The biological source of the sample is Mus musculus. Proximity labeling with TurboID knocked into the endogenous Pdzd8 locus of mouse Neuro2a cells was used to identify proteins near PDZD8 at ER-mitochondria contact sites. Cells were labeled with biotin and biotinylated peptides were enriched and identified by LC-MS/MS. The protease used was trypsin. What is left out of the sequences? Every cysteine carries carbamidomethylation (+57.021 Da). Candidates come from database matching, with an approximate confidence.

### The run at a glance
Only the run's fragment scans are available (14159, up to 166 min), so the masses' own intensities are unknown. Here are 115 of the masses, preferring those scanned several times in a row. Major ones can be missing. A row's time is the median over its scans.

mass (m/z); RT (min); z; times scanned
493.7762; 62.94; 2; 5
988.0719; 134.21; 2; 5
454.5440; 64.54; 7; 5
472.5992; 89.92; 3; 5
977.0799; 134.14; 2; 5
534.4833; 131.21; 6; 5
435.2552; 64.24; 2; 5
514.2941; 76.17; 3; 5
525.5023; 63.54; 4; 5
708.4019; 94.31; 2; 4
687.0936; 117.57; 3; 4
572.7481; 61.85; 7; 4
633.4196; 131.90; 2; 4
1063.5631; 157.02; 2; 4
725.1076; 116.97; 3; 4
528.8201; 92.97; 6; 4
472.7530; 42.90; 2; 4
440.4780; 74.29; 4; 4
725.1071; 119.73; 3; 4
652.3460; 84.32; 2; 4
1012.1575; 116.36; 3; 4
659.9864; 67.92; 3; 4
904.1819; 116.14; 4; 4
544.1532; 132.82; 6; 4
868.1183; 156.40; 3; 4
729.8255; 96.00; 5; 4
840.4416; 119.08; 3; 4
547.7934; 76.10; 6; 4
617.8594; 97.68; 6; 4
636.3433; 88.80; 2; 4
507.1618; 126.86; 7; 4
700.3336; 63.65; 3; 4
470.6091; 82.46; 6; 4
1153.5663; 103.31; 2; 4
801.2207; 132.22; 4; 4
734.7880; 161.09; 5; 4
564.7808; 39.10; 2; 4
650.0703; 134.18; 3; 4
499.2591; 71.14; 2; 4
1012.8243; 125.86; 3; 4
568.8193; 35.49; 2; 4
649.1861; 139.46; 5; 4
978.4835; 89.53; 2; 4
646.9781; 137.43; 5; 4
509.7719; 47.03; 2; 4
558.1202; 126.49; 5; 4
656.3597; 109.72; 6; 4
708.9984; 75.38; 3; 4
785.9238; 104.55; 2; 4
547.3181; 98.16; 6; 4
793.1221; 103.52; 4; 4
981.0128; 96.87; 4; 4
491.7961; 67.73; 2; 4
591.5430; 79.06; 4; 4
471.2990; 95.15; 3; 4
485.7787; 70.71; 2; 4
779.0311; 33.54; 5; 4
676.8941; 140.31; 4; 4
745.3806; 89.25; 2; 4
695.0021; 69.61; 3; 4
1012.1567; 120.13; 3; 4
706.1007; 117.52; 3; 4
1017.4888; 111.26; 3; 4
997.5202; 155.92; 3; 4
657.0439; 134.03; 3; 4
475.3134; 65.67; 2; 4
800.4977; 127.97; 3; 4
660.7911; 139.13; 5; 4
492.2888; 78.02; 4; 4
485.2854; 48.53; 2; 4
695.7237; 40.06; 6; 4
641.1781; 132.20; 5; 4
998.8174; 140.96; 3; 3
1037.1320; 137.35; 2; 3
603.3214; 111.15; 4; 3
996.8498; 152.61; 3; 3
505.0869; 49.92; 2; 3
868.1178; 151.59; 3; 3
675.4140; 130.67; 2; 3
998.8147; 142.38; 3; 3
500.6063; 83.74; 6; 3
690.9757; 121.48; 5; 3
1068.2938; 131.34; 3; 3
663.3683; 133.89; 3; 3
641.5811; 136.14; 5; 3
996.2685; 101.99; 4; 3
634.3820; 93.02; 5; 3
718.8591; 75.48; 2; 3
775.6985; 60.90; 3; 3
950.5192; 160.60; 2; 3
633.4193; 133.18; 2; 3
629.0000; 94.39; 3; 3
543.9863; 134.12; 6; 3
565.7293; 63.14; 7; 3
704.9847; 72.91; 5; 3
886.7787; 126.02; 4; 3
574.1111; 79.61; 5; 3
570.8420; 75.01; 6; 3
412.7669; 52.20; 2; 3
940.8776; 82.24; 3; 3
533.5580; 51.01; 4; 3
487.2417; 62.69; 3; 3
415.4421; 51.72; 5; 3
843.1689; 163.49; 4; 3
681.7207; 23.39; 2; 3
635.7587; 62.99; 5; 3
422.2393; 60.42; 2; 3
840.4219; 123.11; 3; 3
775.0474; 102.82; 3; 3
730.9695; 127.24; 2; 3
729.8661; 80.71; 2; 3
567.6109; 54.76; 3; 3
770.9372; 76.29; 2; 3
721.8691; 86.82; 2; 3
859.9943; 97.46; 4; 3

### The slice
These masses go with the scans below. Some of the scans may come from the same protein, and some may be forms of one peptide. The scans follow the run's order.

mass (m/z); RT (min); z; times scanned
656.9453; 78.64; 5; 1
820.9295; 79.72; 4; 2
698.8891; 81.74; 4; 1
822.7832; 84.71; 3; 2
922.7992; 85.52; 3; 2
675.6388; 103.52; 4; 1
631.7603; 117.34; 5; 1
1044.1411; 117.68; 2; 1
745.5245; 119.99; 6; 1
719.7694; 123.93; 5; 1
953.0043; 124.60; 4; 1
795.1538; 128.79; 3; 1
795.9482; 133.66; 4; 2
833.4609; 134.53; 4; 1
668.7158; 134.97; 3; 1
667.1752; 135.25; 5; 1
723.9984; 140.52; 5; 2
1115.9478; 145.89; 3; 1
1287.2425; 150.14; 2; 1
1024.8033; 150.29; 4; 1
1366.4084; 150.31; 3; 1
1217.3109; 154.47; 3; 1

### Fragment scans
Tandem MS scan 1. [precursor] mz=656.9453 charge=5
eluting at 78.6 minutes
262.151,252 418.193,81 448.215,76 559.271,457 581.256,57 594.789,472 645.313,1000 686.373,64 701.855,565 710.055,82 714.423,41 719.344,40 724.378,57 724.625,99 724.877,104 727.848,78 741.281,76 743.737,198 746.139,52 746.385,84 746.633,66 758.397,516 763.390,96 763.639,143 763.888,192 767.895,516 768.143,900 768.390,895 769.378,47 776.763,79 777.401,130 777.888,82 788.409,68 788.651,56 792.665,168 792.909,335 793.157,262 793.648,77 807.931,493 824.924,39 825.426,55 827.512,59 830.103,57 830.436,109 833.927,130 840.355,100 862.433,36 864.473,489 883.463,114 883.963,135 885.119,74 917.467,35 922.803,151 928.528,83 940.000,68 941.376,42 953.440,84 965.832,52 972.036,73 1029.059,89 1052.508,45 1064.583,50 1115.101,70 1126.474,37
Explained peaks: 262.151 y2; 448.215 y4; 559.271 y10^2+; 594.789 y11^2+; 645.313 y12^2+; 701.855 y13^2+; 758.397 y14^2+; 807.931 y15^2+; 864.473 y16^2+; 928.528 y17^2+; 972.036 y18^2+; 1029.059 y19^2+; 686.373 y19^3+; 1064.583 y20^2+; 710.055 y20^3+; 1115.101 y21^2+; 743.737 y21^3+; 776.763 y22^3+; 830.103 y23^3+; 922.803 y25^3+; 953.440 b8; 1052.508 b9; 833.927 b15^2+; 883.463 b16^2+; 940.000 b17^2+; 824.924 b15-H2O^2+; 418.193 internal-SSKD; 825.426 b15-H2O^2+ isotope; 830.436 y23^3+ isotope; 883.963 b16^2+ isotope
Putative peptide: IVSSKDYCVTANSKLVIITAGARQQEGESR
Match probability: 99%
Other contenders: n/a

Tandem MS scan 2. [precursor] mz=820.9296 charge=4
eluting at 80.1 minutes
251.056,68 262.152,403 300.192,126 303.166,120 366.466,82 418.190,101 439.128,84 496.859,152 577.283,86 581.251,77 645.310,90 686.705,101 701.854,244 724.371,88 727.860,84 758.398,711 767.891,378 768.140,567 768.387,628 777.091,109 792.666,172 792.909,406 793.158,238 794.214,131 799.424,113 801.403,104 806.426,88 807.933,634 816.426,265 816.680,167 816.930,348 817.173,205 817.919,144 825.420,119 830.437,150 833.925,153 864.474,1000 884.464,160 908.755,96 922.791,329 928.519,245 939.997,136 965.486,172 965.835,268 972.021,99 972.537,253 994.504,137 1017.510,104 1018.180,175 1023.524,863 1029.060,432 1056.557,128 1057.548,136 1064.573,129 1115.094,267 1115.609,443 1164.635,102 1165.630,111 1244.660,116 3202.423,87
The same neutral mass as scan 1, in a different charge state. The peaks in common include that scan's y15^2+, y16^2+, y17^2+, y18^2+, y19^2+, y20^2+, y21^2+ and y25^3+.
Explained peaks: 262.152 y2; 645.310 y12^2+; 701.854 y13^2+; 758.398 y14^2+; 807.933 y15^2+; 864.474 y16^2+; 928.519 y17^2+; 972.021 y18^2+; 1029.060 y19^2+; 1064.573 y20^2+; 1115.094 y21^2+; 1164.635 y22^2+; 1244.660 y23^2+; 884.464 y24^3+; 922.791 y25^3+; 965.486 y26^3+; 994.504 y27^3+; 1023.524 y28^3+; 767.891 y28^4+; 1056.557 y29^3+; 300.192 b3; 577.283 b10^2+; 833.925 b15^2+; 939.997 b17^2+; 799.424 y15-NH3^2+; 768.387 b14-H2O^2+; 825.420 b15-NH3^2+; 816.426 p-H2O^4+; 816.680 p-NH3^4+; 303.166 internal-SSK; 418.190 internal-SSKD; 439.128 internal-DYC; 768.140 y28^4+ isotope; 816.930 p-NH3^4+ isotope
Putative peptide: IVSSKDYCVTANSKLVIITAGARQQEGESR
Match probability: 99%
Other contenders: n/a

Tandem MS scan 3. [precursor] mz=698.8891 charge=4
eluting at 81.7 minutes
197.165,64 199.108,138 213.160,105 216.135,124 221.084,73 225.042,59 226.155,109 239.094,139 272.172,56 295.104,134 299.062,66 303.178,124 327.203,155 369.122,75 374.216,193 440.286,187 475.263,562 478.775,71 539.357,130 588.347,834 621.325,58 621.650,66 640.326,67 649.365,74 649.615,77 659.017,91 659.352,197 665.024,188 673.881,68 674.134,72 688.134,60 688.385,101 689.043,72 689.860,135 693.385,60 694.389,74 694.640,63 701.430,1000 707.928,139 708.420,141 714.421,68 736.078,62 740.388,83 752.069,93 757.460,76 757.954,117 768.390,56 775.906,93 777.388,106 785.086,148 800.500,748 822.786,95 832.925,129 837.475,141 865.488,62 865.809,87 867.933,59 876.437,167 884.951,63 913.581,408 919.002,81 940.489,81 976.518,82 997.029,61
Explained peaks: 303.178 y3; 374.216 y4; 475.263 y5; 588.347 y6; 701.430 y7; 800.500 y8; 913.581 y9; 707.928 y14^2+; 757.460 y15^2+; 837.475 y16^2+; 919.002 y17^2+; 976.518 y18^2+; 752.069 y21^3+; 785.086 y22^3+; 822.786 y23^3+; 865.488 y24^3+; 649.365 y24^4+; 199.108 b2; 327.203 b3; 440.286 b4; 539.357 b5; 478.775 b9^2+; 640.326 b11^2+; 689.860 b12^2+; 740.388 b13^2+; 775.906 b14^2+; 832.925 b15^2+; 876.437 b16^2+; 940.489 b17^2+; 997.029 b18^2+; 665.024 b18^3+; 867.933 b16-NH3^2+; 694.389 p-H2O^4+; 694.640 p-NH3^4+; 213.160 internal-IV; 216.135 internal-SK; 226.155 internal-PK; 649.615 y24^4+ isotope
Putative peptide: TPKIVSSKDYCVTANSKLVIITAGAR
Match probability: 99%
Other contenders: n/a

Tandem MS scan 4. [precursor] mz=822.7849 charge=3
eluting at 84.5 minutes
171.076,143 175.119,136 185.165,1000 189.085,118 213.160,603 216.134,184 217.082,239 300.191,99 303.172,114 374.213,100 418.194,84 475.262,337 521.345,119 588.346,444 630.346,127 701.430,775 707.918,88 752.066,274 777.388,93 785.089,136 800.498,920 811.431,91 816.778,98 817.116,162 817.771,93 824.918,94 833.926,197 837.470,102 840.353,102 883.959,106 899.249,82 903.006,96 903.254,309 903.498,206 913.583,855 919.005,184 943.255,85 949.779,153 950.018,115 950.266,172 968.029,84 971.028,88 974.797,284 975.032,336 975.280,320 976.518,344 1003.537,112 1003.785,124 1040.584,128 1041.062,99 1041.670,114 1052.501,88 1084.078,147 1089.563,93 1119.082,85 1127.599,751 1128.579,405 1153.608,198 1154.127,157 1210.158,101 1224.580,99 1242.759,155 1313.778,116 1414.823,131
Against scan 3, the neutral mass is about 326.19 Da lighter. Shared peaks include that scan's y8, y9, y14^2+, y16^2+, y17^2+, y18^2+, y21^3+ and y22^3+. Shifted by that mass, divided by the ion's charge: scan 3's b5 to 213.160 (b2 here), b17^2+ to 777.388 (b14^2+ here), b18^2+ to 833.926 (b15^2+ here).
Explained peaks: 175.119 y1; 303.172 y3; 374.213 y4; 475.262 y5; 588.346 y6; 701.430 y7; 800.498 y8; 913.583 y9; 1041.670 y10; 521.345 y10^2+; 1242.759 y12; 1313.778 y13; 1414.823 y14; 707.918 y14^2+; 837.470 y16^2+; 919.005 y17^2+; 976.518 y18^2+; 1084.078 y20^2+; 1127.599 y21^2+; 752.066 y21^3+; 785.089 y22^3+; 213.160 b2; 300.191 b3; 630.346 b6; 1052.501 b9; 1224.580 b11; 777.388 b14^2+; 833.926 b15^2+; 1119.082 y21-NH3^2+; 824.918 b15-H2O^2+; 185.165 a2; 816.778 p-H2O^3+; 817.116 p-NH3^3+; 216.134 internal-SK; 418.194 internal-SSKD
Putative peptide: IVSSKDYCVTANSKLVIITAGAR
Match probability: 99%
Other contenders: n/a

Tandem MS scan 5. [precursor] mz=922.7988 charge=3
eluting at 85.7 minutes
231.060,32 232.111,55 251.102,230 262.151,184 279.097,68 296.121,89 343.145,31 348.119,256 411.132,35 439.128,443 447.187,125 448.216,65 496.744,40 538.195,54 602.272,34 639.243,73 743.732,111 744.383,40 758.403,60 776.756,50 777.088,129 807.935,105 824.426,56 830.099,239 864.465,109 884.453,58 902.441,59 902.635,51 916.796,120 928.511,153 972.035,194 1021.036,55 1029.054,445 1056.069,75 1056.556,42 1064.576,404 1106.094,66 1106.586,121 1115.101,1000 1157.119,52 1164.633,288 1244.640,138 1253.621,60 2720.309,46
Relative to scan 2, the neutral mass is about 514.31 Da lighter. Recurring here: that scan's y17^2+, y18^2+, y19^2+, y20^2+, y21^2+, y22^2+, y23^2+ and y24^3+.
Explained peaks: 262.151 y2; 448.216 y4; 758.403 y14^2+; 807.935 y15^2+; 864.465 y16^2+; 928.511 y17^2+; 972.035 y18^2+; 1029.054 y19^2+; 1064.576 y20^2+; 1115.101 y21^2+; 1164.633 y22^2+; 776.756 y22^3+; 1244.640 y23^2+; 830.099 y23^3+; 884.453 y24^3+; 279.097 b2; 439.128 b3; 538.195 b4; 639.243 b5; 1056.069 y20-NH3^2+; 1106.094 y21-H2O^2+; 1106.586 y21-NH3^2+; 251.102 a2; 411.132 a3; 916.796 p-H2O^3+; 777.088 y22^3+ isotope
Putative peptide: DYCVTANSKLVIITAGARQQEGESR
Match probability: 99%
Other contenders: n/a

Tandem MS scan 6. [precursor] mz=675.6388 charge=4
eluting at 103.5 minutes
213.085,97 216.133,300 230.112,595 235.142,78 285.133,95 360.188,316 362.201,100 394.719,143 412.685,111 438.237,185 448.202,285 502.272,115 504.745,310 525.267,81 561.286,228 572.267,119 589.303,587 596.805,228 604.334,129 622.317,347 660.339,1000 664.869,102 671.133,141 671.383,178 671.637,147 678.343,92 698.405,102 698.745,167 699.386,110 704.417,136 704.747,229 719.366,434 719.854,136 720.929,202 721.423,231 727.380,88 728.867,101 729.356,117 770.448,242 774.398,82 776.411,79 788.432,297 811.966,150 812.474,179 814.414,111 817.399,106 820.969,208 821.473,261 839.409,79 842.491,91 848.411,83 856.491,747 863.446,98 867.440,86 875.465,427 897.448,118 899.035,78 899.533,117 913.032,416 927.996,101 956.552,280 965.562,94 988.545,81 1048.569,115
Explained peaks: 502.272 y4; 589.303 y5; 660.339 y6; 788.432 y7; 394.719 y7^2+; 875.465 y8; 438.237 y8^2+; 988.545 y9; 770.448 b13^2+; 820.969 b14^2+; 856.491 b15^2+; 913.032 b16^2+; 956.552 b17^2+; 704.417 b19^3+; 572.267 y5-NH3; 811.966 b14-H2O^2+; 812.474 b14-NH3^2+; 235.142 a2; 671.133 p-H2O^4+; 671.383 p-NH3^4+; 216.133 internal-SK; 230.112 internal-ASA; 671.637 p-NH3^4+ isotope; 704.747 b19^3+ isotope; 821.473 b14^2+ isotope
Putative peptide: VYNPRIRVESLLVTAISKASAQQR
Match probability: 90%
Other contenders: n/a

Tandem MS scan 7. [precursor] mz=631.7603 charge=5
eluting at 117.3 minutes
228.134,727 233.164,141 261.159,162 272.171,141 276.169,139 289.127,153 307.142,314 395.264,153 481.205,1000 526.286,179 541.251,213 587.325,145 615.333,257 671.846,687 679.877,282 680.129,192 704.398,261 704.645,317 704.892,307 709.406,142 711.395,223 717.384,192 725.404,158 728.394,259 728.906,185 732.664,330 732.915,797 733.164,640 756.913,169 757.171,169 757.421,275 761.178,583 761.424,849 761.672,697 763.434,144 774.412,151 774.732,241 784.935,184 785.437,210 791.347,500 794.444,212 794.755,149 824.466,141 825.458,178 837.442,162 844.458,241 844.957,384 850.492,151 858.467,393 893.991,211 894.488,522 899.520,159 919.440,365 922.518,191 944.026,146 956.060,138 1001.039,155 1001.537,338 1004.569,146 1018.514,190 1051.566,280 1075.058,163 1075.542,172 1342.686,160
Explained peaks: 307.142 y2; 541.251 y4; 791.347 y6; 919.440 y7; 1018.514 y8; 1342.686 y11; 671.846 y11^2+; 728.394 y12^2+; 784.935 y13^2+; 858.467 y14^2+; 922.518 y15^2+; 228.134 b2; 850.492 b14^2+; 785.437 b13-NH3^2+
Putative peptide: LNLVQRNVNIFKFIIPNIVKYSPHCK
Match probability: 90%
Other contenders: n/a

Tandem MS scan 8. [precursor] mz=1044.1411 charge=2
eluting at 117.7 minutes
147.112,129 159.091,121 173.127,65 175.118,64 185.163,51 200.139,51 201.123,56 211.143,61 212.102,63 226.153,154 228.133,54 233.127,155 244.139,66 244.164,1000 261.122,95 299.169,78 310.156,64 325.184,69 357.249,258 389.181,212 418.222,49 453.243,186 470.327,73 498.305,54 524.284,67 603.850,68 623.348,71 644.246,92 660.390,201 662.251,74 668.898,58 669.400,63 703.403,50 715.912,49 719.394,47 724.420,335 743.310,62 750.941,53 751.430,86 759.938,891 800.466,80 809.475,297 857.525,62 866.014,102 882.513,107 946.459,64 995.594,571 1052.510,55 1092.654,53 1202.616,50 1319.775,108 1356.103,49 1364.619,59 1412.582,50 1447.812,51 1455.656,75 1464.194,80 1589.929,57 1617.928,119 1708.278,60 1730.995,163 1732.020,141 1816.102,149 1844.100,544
Explained peaks: 147.112 y1; 244.164 y2; 357.249 y3; 470.327 y4; 669.400 b6; 882.513 b9; 995.594 b10; 498.305 b10^2+; 1092.654 b11; 603.850 b12^2+; 1319.775 b13; 660.390 b13^2+; 1447.812 b14; 724.420 b14^2+; 759.938 b15^2+; 1617.928 b16; 809.475 b16^2+; 1730.995 b17; 866.014 b17^2+; 1844.100 b18; 226.153 y2-H2O; 857.525 y17-NH3^2+; 715.912 b14-NH3^2+; 750.941 b15-H2O^2+; 751.430 b15-NH3^2+; 800.466 b16-H2O^2+; 1816.102 a18; 173.127 internal-VT-CO; 200.139 internal-NI-CO; 201.123 internal-VT; 211.143 internal-LP; 212.102 internal-PN; 228.133 internal-NI; 299.169 internal-QAV; 325.184 internal-LPN; 453.243 internal-PNIQ; 524.284 internal-PNIQA; 623.348 internal-PNIQAV
Putative peptide: RVTIAQGGVLPNIQAVLLPK
Match probability: 99%
Other contenders: n/a

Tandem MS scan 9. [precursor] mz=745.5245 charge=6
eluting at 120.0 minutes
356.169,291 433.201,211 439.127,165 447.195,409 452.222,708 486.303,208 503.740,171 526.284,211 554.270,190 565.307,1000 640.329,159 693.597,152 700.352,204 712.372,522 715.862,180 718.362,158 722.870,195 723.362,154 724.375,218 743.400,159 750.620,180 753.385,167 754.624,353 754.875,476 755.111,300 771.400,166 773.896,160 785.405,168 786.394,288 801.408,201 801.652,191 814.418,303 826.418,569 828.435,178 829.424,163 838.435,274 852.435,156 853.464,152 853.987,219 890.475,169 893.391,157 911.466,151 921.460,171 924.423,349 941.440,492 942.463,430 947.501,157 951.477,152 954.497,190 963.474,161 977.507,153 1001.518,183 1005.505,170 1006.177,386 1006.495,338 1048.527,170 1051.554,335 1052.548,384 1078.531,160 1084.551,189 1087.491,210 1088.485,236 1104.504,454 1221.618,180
Explained peaks: 452.222 y3; 565.307 y4; 712.372 y5; 826.418 y6; 941.440 y7; 1104.504 y8; 356.169 b3; 893.391 b8; 447.195 b8^2+; 503.740 b9^2+; 554.270 b10^2+; 724.375 b13^2+; 773.896 b14^2+; 924.423 y7-NH3; 1087.491 y8-NH3; 715.862 b13-NH3^2+; 439.127 internal-CYD; 1088.485 y8-NH3 isotope
Putative peptide: FAHIDGDHLTLLNVYHAFKQNHESVQWCYDNFINYR isolated at M+3
Match probability: 70%
Other contenders: FAHIDGDHLTLLNVYHAFKQN(deam)HESVQWCYDNFINYR isolated at M+2 [10%]
The extra dalton could be deamidation or an isotope peak.

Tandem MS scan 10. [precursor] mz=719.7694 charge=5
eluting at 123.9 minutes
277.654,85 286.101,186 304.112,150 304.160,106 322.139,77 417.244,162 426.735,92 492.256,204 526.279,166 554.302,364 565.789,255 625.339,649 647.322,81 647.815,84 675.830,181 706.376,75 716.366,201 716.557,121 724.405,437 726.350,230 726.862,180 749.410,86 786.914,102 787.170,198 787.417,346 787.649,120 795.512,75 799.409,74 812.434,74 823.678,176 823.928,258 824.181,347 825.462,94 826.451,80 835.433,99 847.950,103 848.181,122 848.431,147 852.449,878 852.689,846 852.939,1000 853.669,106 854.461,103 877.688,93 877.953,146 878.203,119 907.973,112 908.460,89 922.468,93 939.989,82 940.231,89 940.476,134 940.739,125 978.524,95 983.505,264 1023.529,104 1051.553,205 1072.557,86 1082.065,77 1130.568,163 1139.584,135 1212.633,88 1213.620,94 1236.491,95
Explained peaks: 304.160 y2; 417.244 y3; 554.302 y4; 277.654 y4^2+; 625.339 y5; 724.405 y6; 426.735 y7^2+; 983.505 y8; 492.256 y8^2+; 1130.568 y9; 565.789 y9^2+; 647.322 y10^2+; 675.830 y11^2+; 726.350 y12^2+; 749.410 y19^3+; 304.112 b3; 1072.557 b18^2+; 835.433 y7-NH3; 286.101 b3-H2O; 716.366 p-NH3^5+; 322.139 internal-TGY
Putative peptide: STDFTSRDYYINIRKALVTGYFMQVAHLER
Match probability: 90%
Other contenders: n/a

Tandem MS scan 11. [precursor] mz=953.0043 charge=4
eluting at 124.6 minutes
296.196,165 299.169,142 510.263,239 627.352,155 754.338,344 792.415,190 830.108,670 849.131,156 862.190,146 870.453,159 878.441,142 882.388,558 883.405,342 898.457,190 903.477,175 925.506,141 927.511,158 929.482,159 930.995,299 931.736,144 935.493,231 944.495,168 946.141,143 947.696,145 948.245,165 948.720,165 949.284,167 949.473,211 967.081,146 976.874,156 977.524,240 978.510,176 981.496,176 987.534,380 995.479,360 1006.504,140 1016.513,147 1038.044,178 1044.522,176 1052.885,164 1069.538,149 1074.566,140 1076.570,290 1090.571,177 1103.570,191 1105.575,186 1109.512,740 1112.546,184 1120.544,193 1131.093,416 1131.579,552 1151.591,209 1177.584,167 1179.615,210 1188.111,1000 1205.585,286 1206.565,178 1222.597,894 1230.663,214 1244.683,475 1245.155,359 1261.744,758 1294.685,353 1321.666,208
Explained peaks: 510.263 y4; 754.338 y6; 882.388 y7; 995.479 y8; 1109.512 y9; 1222.597 y10; 1321.666 y11; 927.511 b9; 930.995 b17^2+; 987.534 b18^2+; 1131.093 b21^2+; 1188.111 b22^2+; 792.415 b22^3+; 830.108 b23^3+; 1205.585 y10-NH3; 1179.615 b22-NH3^2+
Putative peptide: AAQNISKTIATSQNRIYLTADNLVLNLQDESFTR
Match probability: 90%
Other contenders: n/a

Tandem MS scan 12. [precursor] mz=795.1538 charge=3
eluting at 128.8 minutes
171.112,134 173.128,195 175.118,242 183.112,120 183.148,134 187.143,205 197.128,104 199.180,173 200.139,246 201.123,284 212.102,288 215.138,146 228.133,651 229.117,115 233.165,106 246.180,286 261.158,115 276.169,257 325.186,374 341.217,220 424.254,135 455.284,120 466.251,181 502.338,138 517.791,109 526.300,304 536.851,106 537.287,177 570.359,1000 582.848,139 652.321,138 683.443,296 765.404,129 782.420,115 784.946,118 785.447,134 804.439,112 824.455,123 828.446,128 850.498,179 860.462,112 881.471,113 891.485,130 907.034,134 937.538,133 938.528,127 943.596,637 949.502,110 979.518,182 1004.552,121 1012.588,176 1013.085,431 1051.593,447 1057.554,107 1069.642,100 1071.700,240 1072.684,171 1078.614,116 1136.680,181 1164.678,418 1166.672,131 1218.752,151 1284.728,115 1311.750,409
Explained peaks: 246.180 y2; 570.359 y5; 683.443 y6; 943.596 y8; 1071.700 y9; 1218.752 y10; 228.133 b2; 341.217 b3; 1051.593 b9; 526.300 b9^2+; 1164.678 b10; 582.848 b10^2+; 1311.750 b11; 850.498 b14^2+; 907.034 b15^2+; 1012.588 b17^2+; 1013.085 y17-NH3^2+; 1069.642 y18-NH3^2+; 517.791 b9-NH3^2+; 784.946 b13-H2O^2+; 785.447 b13-NH3^2+; 200.139 a2; 1136.680 a10; 212.102 internal-PN; 233.165 internal-IF-CO; 261.158 internal-IF; 276.169 internal-FK; 325.186 internal-IPN; 424.254 internal-PNIV; 502.338 internal-KFII
Putative peptide: LNLVQRNVNIFKFIIPNIVK isolated at M+1
Match probability: 90%
Other contenders: n/a

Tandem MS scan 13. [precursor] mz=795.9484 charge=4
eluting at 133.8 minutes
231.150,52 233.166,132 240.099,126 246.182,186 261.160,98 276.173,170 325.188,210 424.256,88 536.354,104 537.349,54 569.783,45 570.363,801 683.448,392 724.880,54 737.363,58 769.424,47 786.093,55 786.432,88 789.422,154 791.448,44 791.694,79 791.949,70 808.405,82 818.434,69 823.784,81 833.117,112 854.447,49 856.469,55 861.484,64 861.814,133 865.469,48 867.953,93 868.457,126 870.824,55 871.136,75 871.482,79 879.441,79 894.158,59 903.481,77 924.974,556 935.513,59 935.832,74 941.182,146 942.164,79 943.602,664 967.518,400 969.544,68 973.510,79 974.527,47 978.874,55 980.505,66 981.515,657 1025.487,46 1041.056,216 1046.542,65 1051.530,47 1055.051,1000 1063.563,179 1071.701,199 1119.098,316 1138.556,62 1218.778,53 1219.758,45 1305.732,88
Explained peaks: 246.182 y2; 1219.758 y10; 240.099 b2; 1138.556 b10; 569.783 b10^2+; 867.953 b15^2+; 924.974 b16^2+; 981.515 b17^2+; 1055.051 b18^2+; 1119.098 b19^2+; 833.117 b21^3+; 1046.542 b18-NH3^2+; 791.448 p-H2O^4+; 791.694 p-NH3^4+; 791.949 p-NH3^4+ isotope; 868.457 b15^2+ isotope
Putative peptide: (pyro)-QQEGESRLNLVQRNVNIFKFIIPDIVK
Match probability: 90%
Other contenders: n/a

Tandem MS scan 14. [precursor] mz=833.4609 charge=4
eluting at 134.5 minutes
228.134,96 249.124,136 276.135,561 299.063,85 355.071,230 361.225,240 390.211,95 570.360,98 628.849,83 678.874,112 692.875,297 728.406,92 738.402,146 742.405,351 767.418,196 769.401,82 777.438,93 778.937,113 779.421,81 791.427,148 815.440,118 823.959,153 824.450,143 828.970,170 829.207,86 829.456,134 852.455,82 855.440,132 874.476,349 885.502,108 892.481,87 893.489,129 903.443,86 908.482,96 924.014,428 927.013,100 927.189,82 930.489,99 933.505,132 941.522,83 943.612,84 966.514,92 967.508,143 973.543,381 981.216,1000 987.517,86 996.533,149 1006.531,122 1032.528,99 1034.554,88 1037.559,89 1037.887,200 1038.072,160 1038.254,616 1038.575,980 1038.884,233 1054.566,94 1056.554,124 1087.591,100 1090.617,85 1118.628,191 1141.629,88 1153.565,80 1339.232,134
Explained peaks: 390.211 y4; 767.418 y13^2+; 823.959 y14^2+; 874.476 y15^2+; 924.014 y16^2+; 973.543 y17^2+; 1038.072 y18^2+; 981.216 y25^3+; 276.135 b3; 1118.628 b10; 692.875 b12^2+; 742.405 b13^2+; 829.456 b21^3+; 815.440 y14-NH3^2+; 1038.575 y18^2+ isotope
Putative peptide: AFGIPIRVYTHEVVTLWYRSPEVLLGSAR isolated at M+1
Match probability: 90%
Other contenders: n/a

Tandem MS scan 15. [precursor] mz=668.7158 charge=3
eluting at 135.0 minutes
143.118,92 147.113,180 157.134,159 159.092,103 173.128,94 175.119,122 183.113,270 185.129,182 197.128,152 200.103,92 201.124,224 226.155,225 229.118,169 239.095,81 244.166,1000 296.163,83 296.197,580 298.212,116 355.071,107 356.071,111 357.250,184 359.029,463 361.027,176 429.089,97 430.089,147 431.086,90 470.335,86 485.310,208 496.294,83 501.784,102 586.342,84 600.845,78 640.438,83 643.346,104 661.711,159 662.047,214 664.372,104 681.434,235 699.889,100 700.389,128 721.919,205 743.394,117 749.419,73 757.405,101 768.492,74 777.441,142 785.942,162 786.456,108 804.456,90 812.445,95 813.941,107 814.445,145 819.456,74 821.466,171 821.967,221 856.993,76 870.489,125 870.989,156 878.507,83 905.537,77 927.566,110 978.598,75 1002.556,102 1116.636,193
Explained peaks: none made
Putative peptide: unassigned

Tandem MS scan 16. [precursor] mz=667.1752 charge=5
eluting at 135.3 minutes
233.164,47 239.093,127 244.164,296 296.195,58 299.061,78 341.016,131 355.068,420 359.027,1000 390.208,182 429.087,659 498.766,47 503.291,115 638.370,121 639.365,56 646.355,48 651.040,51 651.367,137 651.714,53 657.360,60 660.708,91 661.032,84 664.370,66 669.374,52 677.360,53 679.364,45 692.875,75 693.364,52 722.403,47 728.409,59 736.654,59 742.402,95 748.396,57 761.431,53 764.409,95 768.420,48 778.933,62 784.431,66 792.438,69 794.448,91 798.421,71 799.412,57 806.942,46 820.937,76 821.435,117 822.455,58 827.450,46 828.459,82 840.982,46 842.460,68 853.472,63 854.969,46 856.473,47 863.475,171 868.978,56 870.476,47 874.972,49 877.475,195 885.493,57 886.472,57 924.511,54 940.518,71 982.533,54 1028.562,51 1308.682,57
Explained peaks: 390.208 y4; 503.291 y5; 1028.562 y10; 692.875 b12^2+; 742.402 b13^2+; 842.460 b15^2+; 827.450 y8-NH3; 924.511 y9-NH3; 828.459 y8-NH3 isotope
Putative peptide: AFGIPIRVYTHEVVTLWYRSPEVLLGSAR isolated at M+2
Match probability: 60%
Other contenders: n/a

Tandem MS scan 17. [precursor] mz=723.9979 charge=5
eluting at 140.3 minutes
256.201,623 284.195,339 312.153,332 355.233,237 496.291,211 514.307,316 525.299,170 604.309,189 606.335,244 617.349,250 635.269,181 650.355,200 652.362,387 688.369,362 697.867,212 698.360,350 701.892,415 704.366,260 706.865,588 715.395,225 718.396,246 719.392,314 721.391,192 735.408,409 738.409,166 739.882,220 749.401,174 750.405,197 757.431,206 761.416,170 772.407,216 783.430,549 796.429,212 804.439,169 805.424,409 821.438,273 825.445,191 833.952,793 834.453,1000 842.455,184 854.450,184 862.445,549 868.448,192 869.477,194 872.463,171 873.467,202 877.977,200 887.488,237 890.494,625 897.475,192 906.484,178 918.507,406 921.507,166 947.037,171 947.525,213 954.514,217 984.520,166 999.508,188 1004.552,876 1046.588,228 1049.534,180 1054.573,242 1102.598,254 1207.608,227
Explained peaks: 514.307 y4; 718.396 y6; 805.424 y7; 918.507 y8; 1046.588 y9; 652.362 y11^2+; 701.892 y12^2+; 783.430 y13^2+; 833.952 y14^2+; 890.494 y15^2+; 947.037 y16^2+; 1004.552 y17^2+; 1102.598 y19^2+; 735.408 y19^3+; 999.508 b8; 606.335 b10^2+; 706.865 b12^2+; 862.445 b15^2+; 825.445 y14-NH3^2+; 697.867 b12-H2O^2+; 698.360 b12-NH3^2+; 312.153 internal-PVD; 834.453 y14^2+ isotope
Putative peptide: YSPHCKLLIVSNPVDILTYVAWKISGFPKNR
Match probability: 90%
Other contenders: n/a

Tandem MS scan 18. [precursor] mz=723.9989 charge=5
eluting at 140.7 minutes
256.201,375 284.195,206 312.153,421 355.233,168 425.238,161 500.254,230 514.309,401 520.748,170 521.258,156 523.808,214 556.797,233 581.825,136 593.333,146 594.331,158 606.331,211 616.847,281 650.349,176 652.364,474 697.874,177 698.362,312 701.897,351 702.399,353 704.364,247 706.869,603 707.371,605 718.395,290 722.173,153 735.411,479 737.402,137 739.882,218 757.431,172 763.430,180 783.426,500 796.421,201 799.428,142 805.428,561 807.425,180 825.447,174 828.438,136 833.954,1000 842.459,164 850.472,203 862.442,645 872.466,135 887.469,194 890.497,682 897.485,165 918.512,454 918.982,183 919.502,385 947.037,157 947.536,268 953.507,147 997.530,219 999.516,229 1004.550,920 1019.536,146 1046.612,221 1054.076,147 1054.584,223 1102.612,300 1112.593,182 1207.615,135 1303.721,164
The same precursor as scan 17 and at about the same time. Recurring here: that scan's y12^2+, y13^2+, y14^2+, y15^2+, y16^2+, y17^2+, y19^2+ and y19^3+.
Explained peaks: 514.309 y4; 718.395 y6; 805.428 y7; 918.512 y8; 1046.612 y9; 523.808 y9^2+; 616.847 y10^2+; 1303.721 y11; 652.364 y11^2+; 701.897 y12^2+; 783.426 y13^2+; 833.954 y14^2+; 890.497 y15^2+; 947.037 y16^2+; 1004.550 y17^2+; 1054.076 y18^2+; 1102.612 y19^2+; 735.411 y19^3+; 500.254 b8^2+; 1112.593 b9; 556.797 b9^2+; 606.331 b10^2+; 706.869 b12^2+; 862.442 b15^2+; 918.982 b16^2+; 825.447 y14-NH3^2+; 698.362 b12-NH3^2+; 796.421 b14-NH3^2+; 312.153 internal-PVD; 425.238 internal-PVDI; 702.399 y12^2+ isotope; 707.371 b12^2+ isotope; 947.536 y16^2+ isotope; 1054.584 y18^2+ isotope
Putative peptide: YSPHCKLLIVSNPVDILTYVAWKISGFPKNR
Match probability: 99%
Other contenders: n/a

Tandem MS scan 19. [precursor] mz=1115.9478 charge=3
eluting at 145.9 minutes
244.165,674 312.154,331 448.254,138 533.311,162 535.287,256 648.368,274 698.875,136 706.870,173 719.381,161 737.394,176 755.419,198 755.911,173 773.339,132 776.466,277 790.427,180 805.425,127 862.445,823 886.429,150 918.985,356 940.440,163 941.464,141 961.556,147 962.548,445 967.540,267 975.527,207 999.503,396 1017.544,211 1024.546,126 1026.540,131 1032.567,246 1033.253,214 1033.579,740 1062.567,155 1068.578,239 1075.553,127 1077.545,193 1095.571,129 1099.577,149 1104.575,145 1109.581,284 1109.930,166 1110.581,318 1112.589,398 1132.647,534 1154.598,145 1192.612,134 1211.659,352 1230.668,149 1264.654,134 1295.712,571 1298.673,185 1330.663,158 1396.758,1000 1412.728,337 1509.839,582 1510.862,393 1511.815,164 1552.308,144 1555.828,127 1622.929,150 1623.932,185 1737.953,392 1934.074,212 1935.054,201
Compared with scan 17, this peptide measures about 270.13 Da lighter. The peaks in common include scan 17's b8, b12^2+ and b15^2+. Shifted by that mass, divided by the ion's charge: scan 17's y6 to 448.254 (y4 here), y7 to 535.287 (y5 here), y8 to 648.368 (y6 here), y9 to 776.466 (y7 here), y14^2+ to 698.875 (y12^2+ here).
Explained peaks: 244.165 y2; 448.254 y4; 535.287 y5; 648.368 y6; 776.466 y7; 962.548 y8; 1033.579 y9; 1132.647 y10; 1295.712 y11; 1396.758 y12; 698.875 y12^2+; 1509.839 y13; 755.419 y13^2+; 1622.929 y14; 1737.953 y15; 1934.074 y17; 967.540 y17^2+; 1032.567 y27^3+; 773.339 b6; 886.429 b7; 999.503 b8; 1112.589 b9; 1211.659 b10; 1412.728 b12; 706.870 b12^2+; 862.445 b15^2+; 918.985 b16^2+; 975.527 b17^2+; 1095.571 b9-NH3; 1017.544 b18-NH3^2+; 1109.930 p-H2O^3+; 312.154 internal-PVD; 1623.932 y14 isotope
Putative peptide: YSPHCKLLIVSNPVDILTYVAWKISGFPK
Match probability: 90%
Other contenders: n/a

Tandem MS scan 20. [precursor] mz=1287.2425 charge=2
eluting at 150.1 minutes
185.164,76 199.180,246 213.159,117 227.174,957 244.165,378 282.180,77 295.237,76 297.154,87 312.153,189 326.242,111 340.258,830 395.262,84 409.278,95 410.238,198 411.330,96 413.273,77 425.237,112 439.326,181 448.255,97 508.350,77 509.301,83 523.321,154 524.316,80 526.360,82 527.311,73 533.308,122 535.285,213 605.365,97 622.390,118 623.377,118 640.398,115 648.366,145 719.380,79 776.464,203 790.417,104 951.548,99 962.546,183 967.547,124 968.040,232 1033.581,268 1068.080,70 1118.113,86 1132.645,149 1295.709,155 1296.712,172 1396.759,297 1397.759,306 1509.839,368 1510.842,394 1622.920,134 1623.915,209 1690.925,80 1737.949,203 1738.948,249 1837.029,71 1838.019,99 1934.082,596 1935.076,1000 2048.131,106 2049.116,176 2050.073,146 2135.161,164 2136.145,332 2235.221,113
Against scan 19, the neutral mass is about 772.35 Da lighter. The peaks in common include scan 19's y10, y11, y12, y13, y14, y15, y17 and y17^2+.
Explained peaks: 244.165 y2; 448.255 y4; 535.285 y5; 648.366 y6; 776.464 y7; 962.546 y8; 1033.581 y9; 1132.645 y10; 1295.709 y11; 1396.759 y12; 1509.839 y13; 1622.920 y14; 1737.949 y15; 1837.029 y16; 1934.082 y17; 967.547 y17^2+; 2048.131 y18; 2135.161 y19; 1068.080 y19^2+; 227.174 b2; 340.258 b3; 439.326 b4; 526.360 b5; 640.398 b6; 951.548 b9; 508.350 b5-H2O; 622.390 b6-H2O; 623.377 b6-NH3; 199.180 a2; 411.330 a4; 185.164 internal-IV-CO; 213.159 internal-IV; 312.153 internal-PVD; 326.242 internal-LIV; 413.273 internal-LIVS; 425.237 internal-PVDI; 968.040 y17^2+ isotope; 1296.712 y11 isotope; 1397.759 y12 isotope; 1510.842 y13 isotope; 1623.915 y14 isotope; 1738.948 y15 isotope; 1838.019 y16 isotope; 1935.076 y17 isotope
Putative peptide: LLIVSNPVDILTYVAWKISGFPK
Match probability: 99%
Other contenders: n/a

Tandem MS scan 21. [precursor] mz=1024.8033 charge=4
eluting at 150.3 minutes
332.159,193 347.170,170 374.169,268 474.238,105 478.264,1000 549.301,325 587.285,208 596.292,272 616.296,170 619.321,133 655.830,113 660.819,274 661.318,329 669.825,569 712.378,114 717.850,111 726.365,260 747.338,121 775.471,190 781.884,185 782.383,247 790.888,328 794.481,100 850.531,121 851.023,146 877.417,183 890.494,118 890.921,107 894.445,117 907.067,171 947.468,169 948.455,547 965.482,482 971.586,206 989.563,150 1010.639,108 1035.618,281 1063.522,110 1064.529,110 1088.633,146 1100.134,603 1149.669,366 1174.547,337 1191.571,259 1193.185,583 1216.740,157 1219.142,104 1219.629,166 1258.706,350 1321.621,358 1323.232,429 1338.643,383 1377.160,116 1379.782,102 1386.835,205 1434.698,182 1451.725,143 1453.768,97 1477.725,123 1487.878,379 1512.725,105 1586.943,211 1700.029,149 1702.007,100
Explained peaks: 478.264 y4; 549.301 y5; 775.471 y7; 890.494 y8; 989.563 y9; 1088.633 y10; 1216.740 y11; 1386.835 y13; 1487.878 y14; 1586.943 y15; 1700.029 y16; 850.531 y16^2+; 907.067 y17^2+; 971.586 y18^2+; 1035.618 y19^2+; 1100.134 y20^2+; 1149.669 y21^2+; 1193.185 y22^2+; 1258.706 y23^2+; 1323.232 y24^2+; 1379.782 y25^2+; 347.170 b3; 894.445 b8; 965.482 b9; 1191.571 b11; 596.292 b11^2+; 1338.643 b12; 669.825 b12^2+; 1451.725 b13; 726.365 b13^2+; 790.888 b14^2+; 877.417 b8-NH3; 947.468 b9-H2O; 948.455 b9-NH3; 474.238 b9-H2O^2+; 1174.547 b11-NH3; 587.285 b11-H2O^2+; 1321.621 b12-NH3; 660.819 b12-H2O^2+; 661.318 b12-NH3^2+; 1434.698 b13-NH3; 717.850 b13-NH3^2+; 781.884 b14-H2O^2+; 782.383 b14-NH3^2+; 890.921 b16-H2O^2+; 332.159 internal-APY; 374.169 internal-PEF; 616.296 internal-PEFIE; 619.321 internal-PIHAEA; 747.338 internal-PEFIEM
Putative peptide: QFAPIHAEAPEFIEMSVEQEILVTGIKVVDLLAPYAK
Match probability: 99%
Other contenders: n/a

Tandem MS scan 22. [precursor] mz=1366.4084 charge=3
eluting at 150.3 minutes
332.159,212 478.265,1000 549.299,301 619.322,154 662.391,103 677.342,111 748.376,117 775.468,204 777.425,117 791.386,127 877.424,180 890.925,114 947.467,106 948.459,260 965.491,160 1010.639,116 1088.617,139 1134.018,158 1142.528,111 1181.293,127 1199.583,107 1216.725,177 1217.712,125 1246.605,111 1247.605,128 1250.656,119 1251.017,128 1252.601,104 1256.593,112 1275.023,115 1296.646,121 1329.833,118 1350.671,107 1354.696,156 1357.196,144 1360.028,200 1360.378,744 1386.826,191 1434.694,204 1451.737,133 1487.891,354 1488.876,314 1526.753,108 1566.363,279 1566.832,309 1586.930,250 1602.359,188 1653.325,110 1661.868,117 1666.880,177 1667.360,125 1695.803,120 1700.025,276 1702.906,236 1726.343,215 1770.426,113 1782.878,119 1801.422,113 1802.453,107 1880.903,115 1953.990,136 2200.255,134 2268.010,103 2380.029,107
Explained peaks: 478.265 y4; 549.299 y5; 662.391 y6; 775.468 y7; 1088.617 y10; 1216.725 y11; 1329.833 y12; 1386.826 y13; 1487.891 y14; 1586.930 y15; 1700.025 y16; 1566.363 y28^2+; 1770.426 y32^2+; 965.491 b9; 1451.737 b13; 1142.528 b20^2+; 677.342 b6-NH3; 748.376 b7-NH3; 877.424 b8-NH3; 947.467 b9-H2O; 948.459 b9-NH3; 1434.694 b13-NH3; 890.925 b16-H2O^2+; 1880.903 b17-NH3; 1134.018 b20-NH3^2+; 1246.605 b22-H2O^2+; 1296.646 b23-NH3^2+; 1801.422 b33-NH3^2+; 1360.378 p-NH3^3+; 332.159 internal-APY
Putative peptide: QFAPIHAEAPEFIEMSVEQEILVTGIKVVDLLAPYAK isolated at M+1
Match probability: 70%
Other contenders: QFAPIHAEAPEFIEMSVEQ(deam)EILVTGIKVVDLLAPYAK [20%]
The extra dalton could be deamidation or an isotope peak.

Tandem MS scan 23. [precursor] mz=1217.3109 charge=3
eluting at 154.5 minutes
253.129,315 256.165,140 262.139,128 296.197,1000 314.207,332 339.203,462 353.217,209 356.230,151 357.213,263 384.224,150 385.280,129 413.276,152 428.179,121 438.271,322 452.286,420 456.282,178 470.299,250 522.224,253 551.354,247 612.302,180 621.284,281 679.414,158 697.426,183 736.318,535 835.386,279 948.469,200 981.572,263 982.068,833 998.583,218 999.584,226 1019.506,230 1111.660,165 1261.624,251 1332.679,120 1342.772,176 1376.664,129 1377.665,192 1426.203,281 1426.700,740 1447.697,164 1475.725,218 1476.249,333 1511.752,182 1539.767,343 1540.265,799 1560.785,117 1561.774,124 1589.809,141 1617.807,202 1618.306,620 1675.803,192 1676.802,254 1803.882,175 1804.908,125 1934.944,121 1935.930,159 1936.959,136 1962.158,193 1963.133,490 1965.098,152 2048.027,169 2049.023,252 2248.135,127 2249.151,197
Explained peaks: 262.139 y2; 522.224 y4; 621.284 y5; 736.318 y6; 835.386 y7; 948.469 y8; 1019.506 y9; 1261.624 y11; 1376.664 y12; 1447.697 y13; 1560.785 y14; 1675.803 y15; 1803.882 y16; 1934.944 y17; 2048.027 y18; 2248.135 y20; 1426.203 y26^2+; 1475.725 y27^2+; 1539.767 y29^2+; 1617.807 y31^2+; 314.207 b3; 413.276 b4; 470.299 b5; 697.426 b8; 296.197 b3-H2O; 452.286 b5-H2O; 551.354 b6-H2O; 679.414 b8-H2O; 385.280 a4; 256.165 internal-VVG; 357.213 internal-KDL; 1377.665 y12 isotope; 1426.700 y26^2+ isotope; 1540.265 y29^2+ isotope; 1618.306 y31^2+ isotope; 1676.802 y15 isotope; 2049.023 y18 isotope; 2249.151 y20 isotope
Putative peptide: ITVVGVGAVGMACAISILMKDLADELALVDVMEDK isolated at M+3
Match probability: 99%
Other contenders: n/a

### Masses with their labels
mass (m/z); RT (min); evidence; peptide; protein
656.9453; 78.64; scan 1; IVSSKDYCVTANSKLVIITAGARQQEGESR; Ldha
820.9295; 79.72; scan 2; IVSSKDYCVTANSKLVIITAGARQQEGESR; Ldha
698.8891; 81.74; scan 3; TPKIVSSKDYCVTANSKLVIITAGAR; Ldha
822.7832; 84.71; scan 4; IVSSKDYCVTANSKLVIITAGAR; Ldha
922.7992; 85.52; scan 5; DYCVTANSKLVIITAGARQQEGESR; Ldha
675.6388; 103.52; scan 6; VYNPRIRVESLLVTAISKASAQQR; Dhx15
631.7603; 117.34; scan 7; LNLVQRNVNIFKFIIPNIVKYSPHCK; Ldha
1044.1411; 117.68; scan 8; RVTIAQGGVLPNIQAVLLPK; H2ac4 (or a close relative)
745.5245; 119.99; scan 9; FAHIDGDHLTLLNVYHAFKQNHESVQWCYDNFINYR isolated at M+3 (uncertain); Dhx15, if the peptide is right
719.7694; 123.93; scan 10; STDFTSRDYYINIRKALVTGYFMQVAHLER; Dhx15
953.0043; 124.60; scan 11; AAQNISKTIATSQNRIYLTADNLVLNLQDESFTR; Phb2
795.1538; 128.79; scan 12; LNLVQRNVNIFKFIIPNIVK isolated at M+1; Ldha
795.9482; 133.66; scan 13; (pyro)-QQEGESRLNLVQRNVNIFKFIIPDIVK; Ldha (or a close relative)
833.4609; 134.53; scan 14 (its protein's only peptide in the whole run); AFGIPIRVYTHEVVTLWYRSPEVLLGSAR isolated at M+1; Cdk1 (rests on one peptide)
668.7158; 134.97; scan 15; unassigned; -
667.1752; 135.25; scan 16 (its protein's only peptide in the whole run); AFGIPIRVYTHEVVTLWYRSPEVLLGSAR isolated at M+2 (uncertain); Cdk1, if the peptide is right (rests on one peptide)
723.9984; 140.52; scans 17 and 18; YSPHCKLLIVSNPVDILTYVAWKISGFPKNR; Ldha
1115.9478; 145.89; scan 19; YSPHCKLLIVSNPVDILTYVAWKISGFPK; Ldha
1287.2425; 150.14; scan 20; LLIVSNPVDILTYVAWKISGFPK; Ldha
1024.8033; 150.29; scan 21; QFAPIHAEAPEFIEMSVEQEILVTGIKVVDLLAPYAK; Atp5f1b
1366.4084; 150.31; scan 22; QFAPIHAEAPEFIEMSVEQEILVTGIKVVDLLAPYAK isolated at M+1 (uncertain); Atp5f1b
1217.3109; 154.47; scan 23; ITVVGVGAVGMACAISILMKDLADELALVDVMEDK isolated at M+3; Ldha

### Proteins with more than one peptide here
- Scans 1, 2, 3, 4, 5, 7, 12, 13, 17, 18, 19, 20 and 23: 11 peptides of L-lactate dehydrogenase A chain (Ldha, P06151). These scans cover residues 23-57 and 74-157 of its 332 residues. 1 of the peptides could also come from a close relative.
- Scans 6 and 10: 2 peptides of ATP-dependent RNA helicase DHX15 (Dhx15, O35286). These scans cover residues 446-469 and 677-706 of its 795 residues. Scan 9 may belong here too.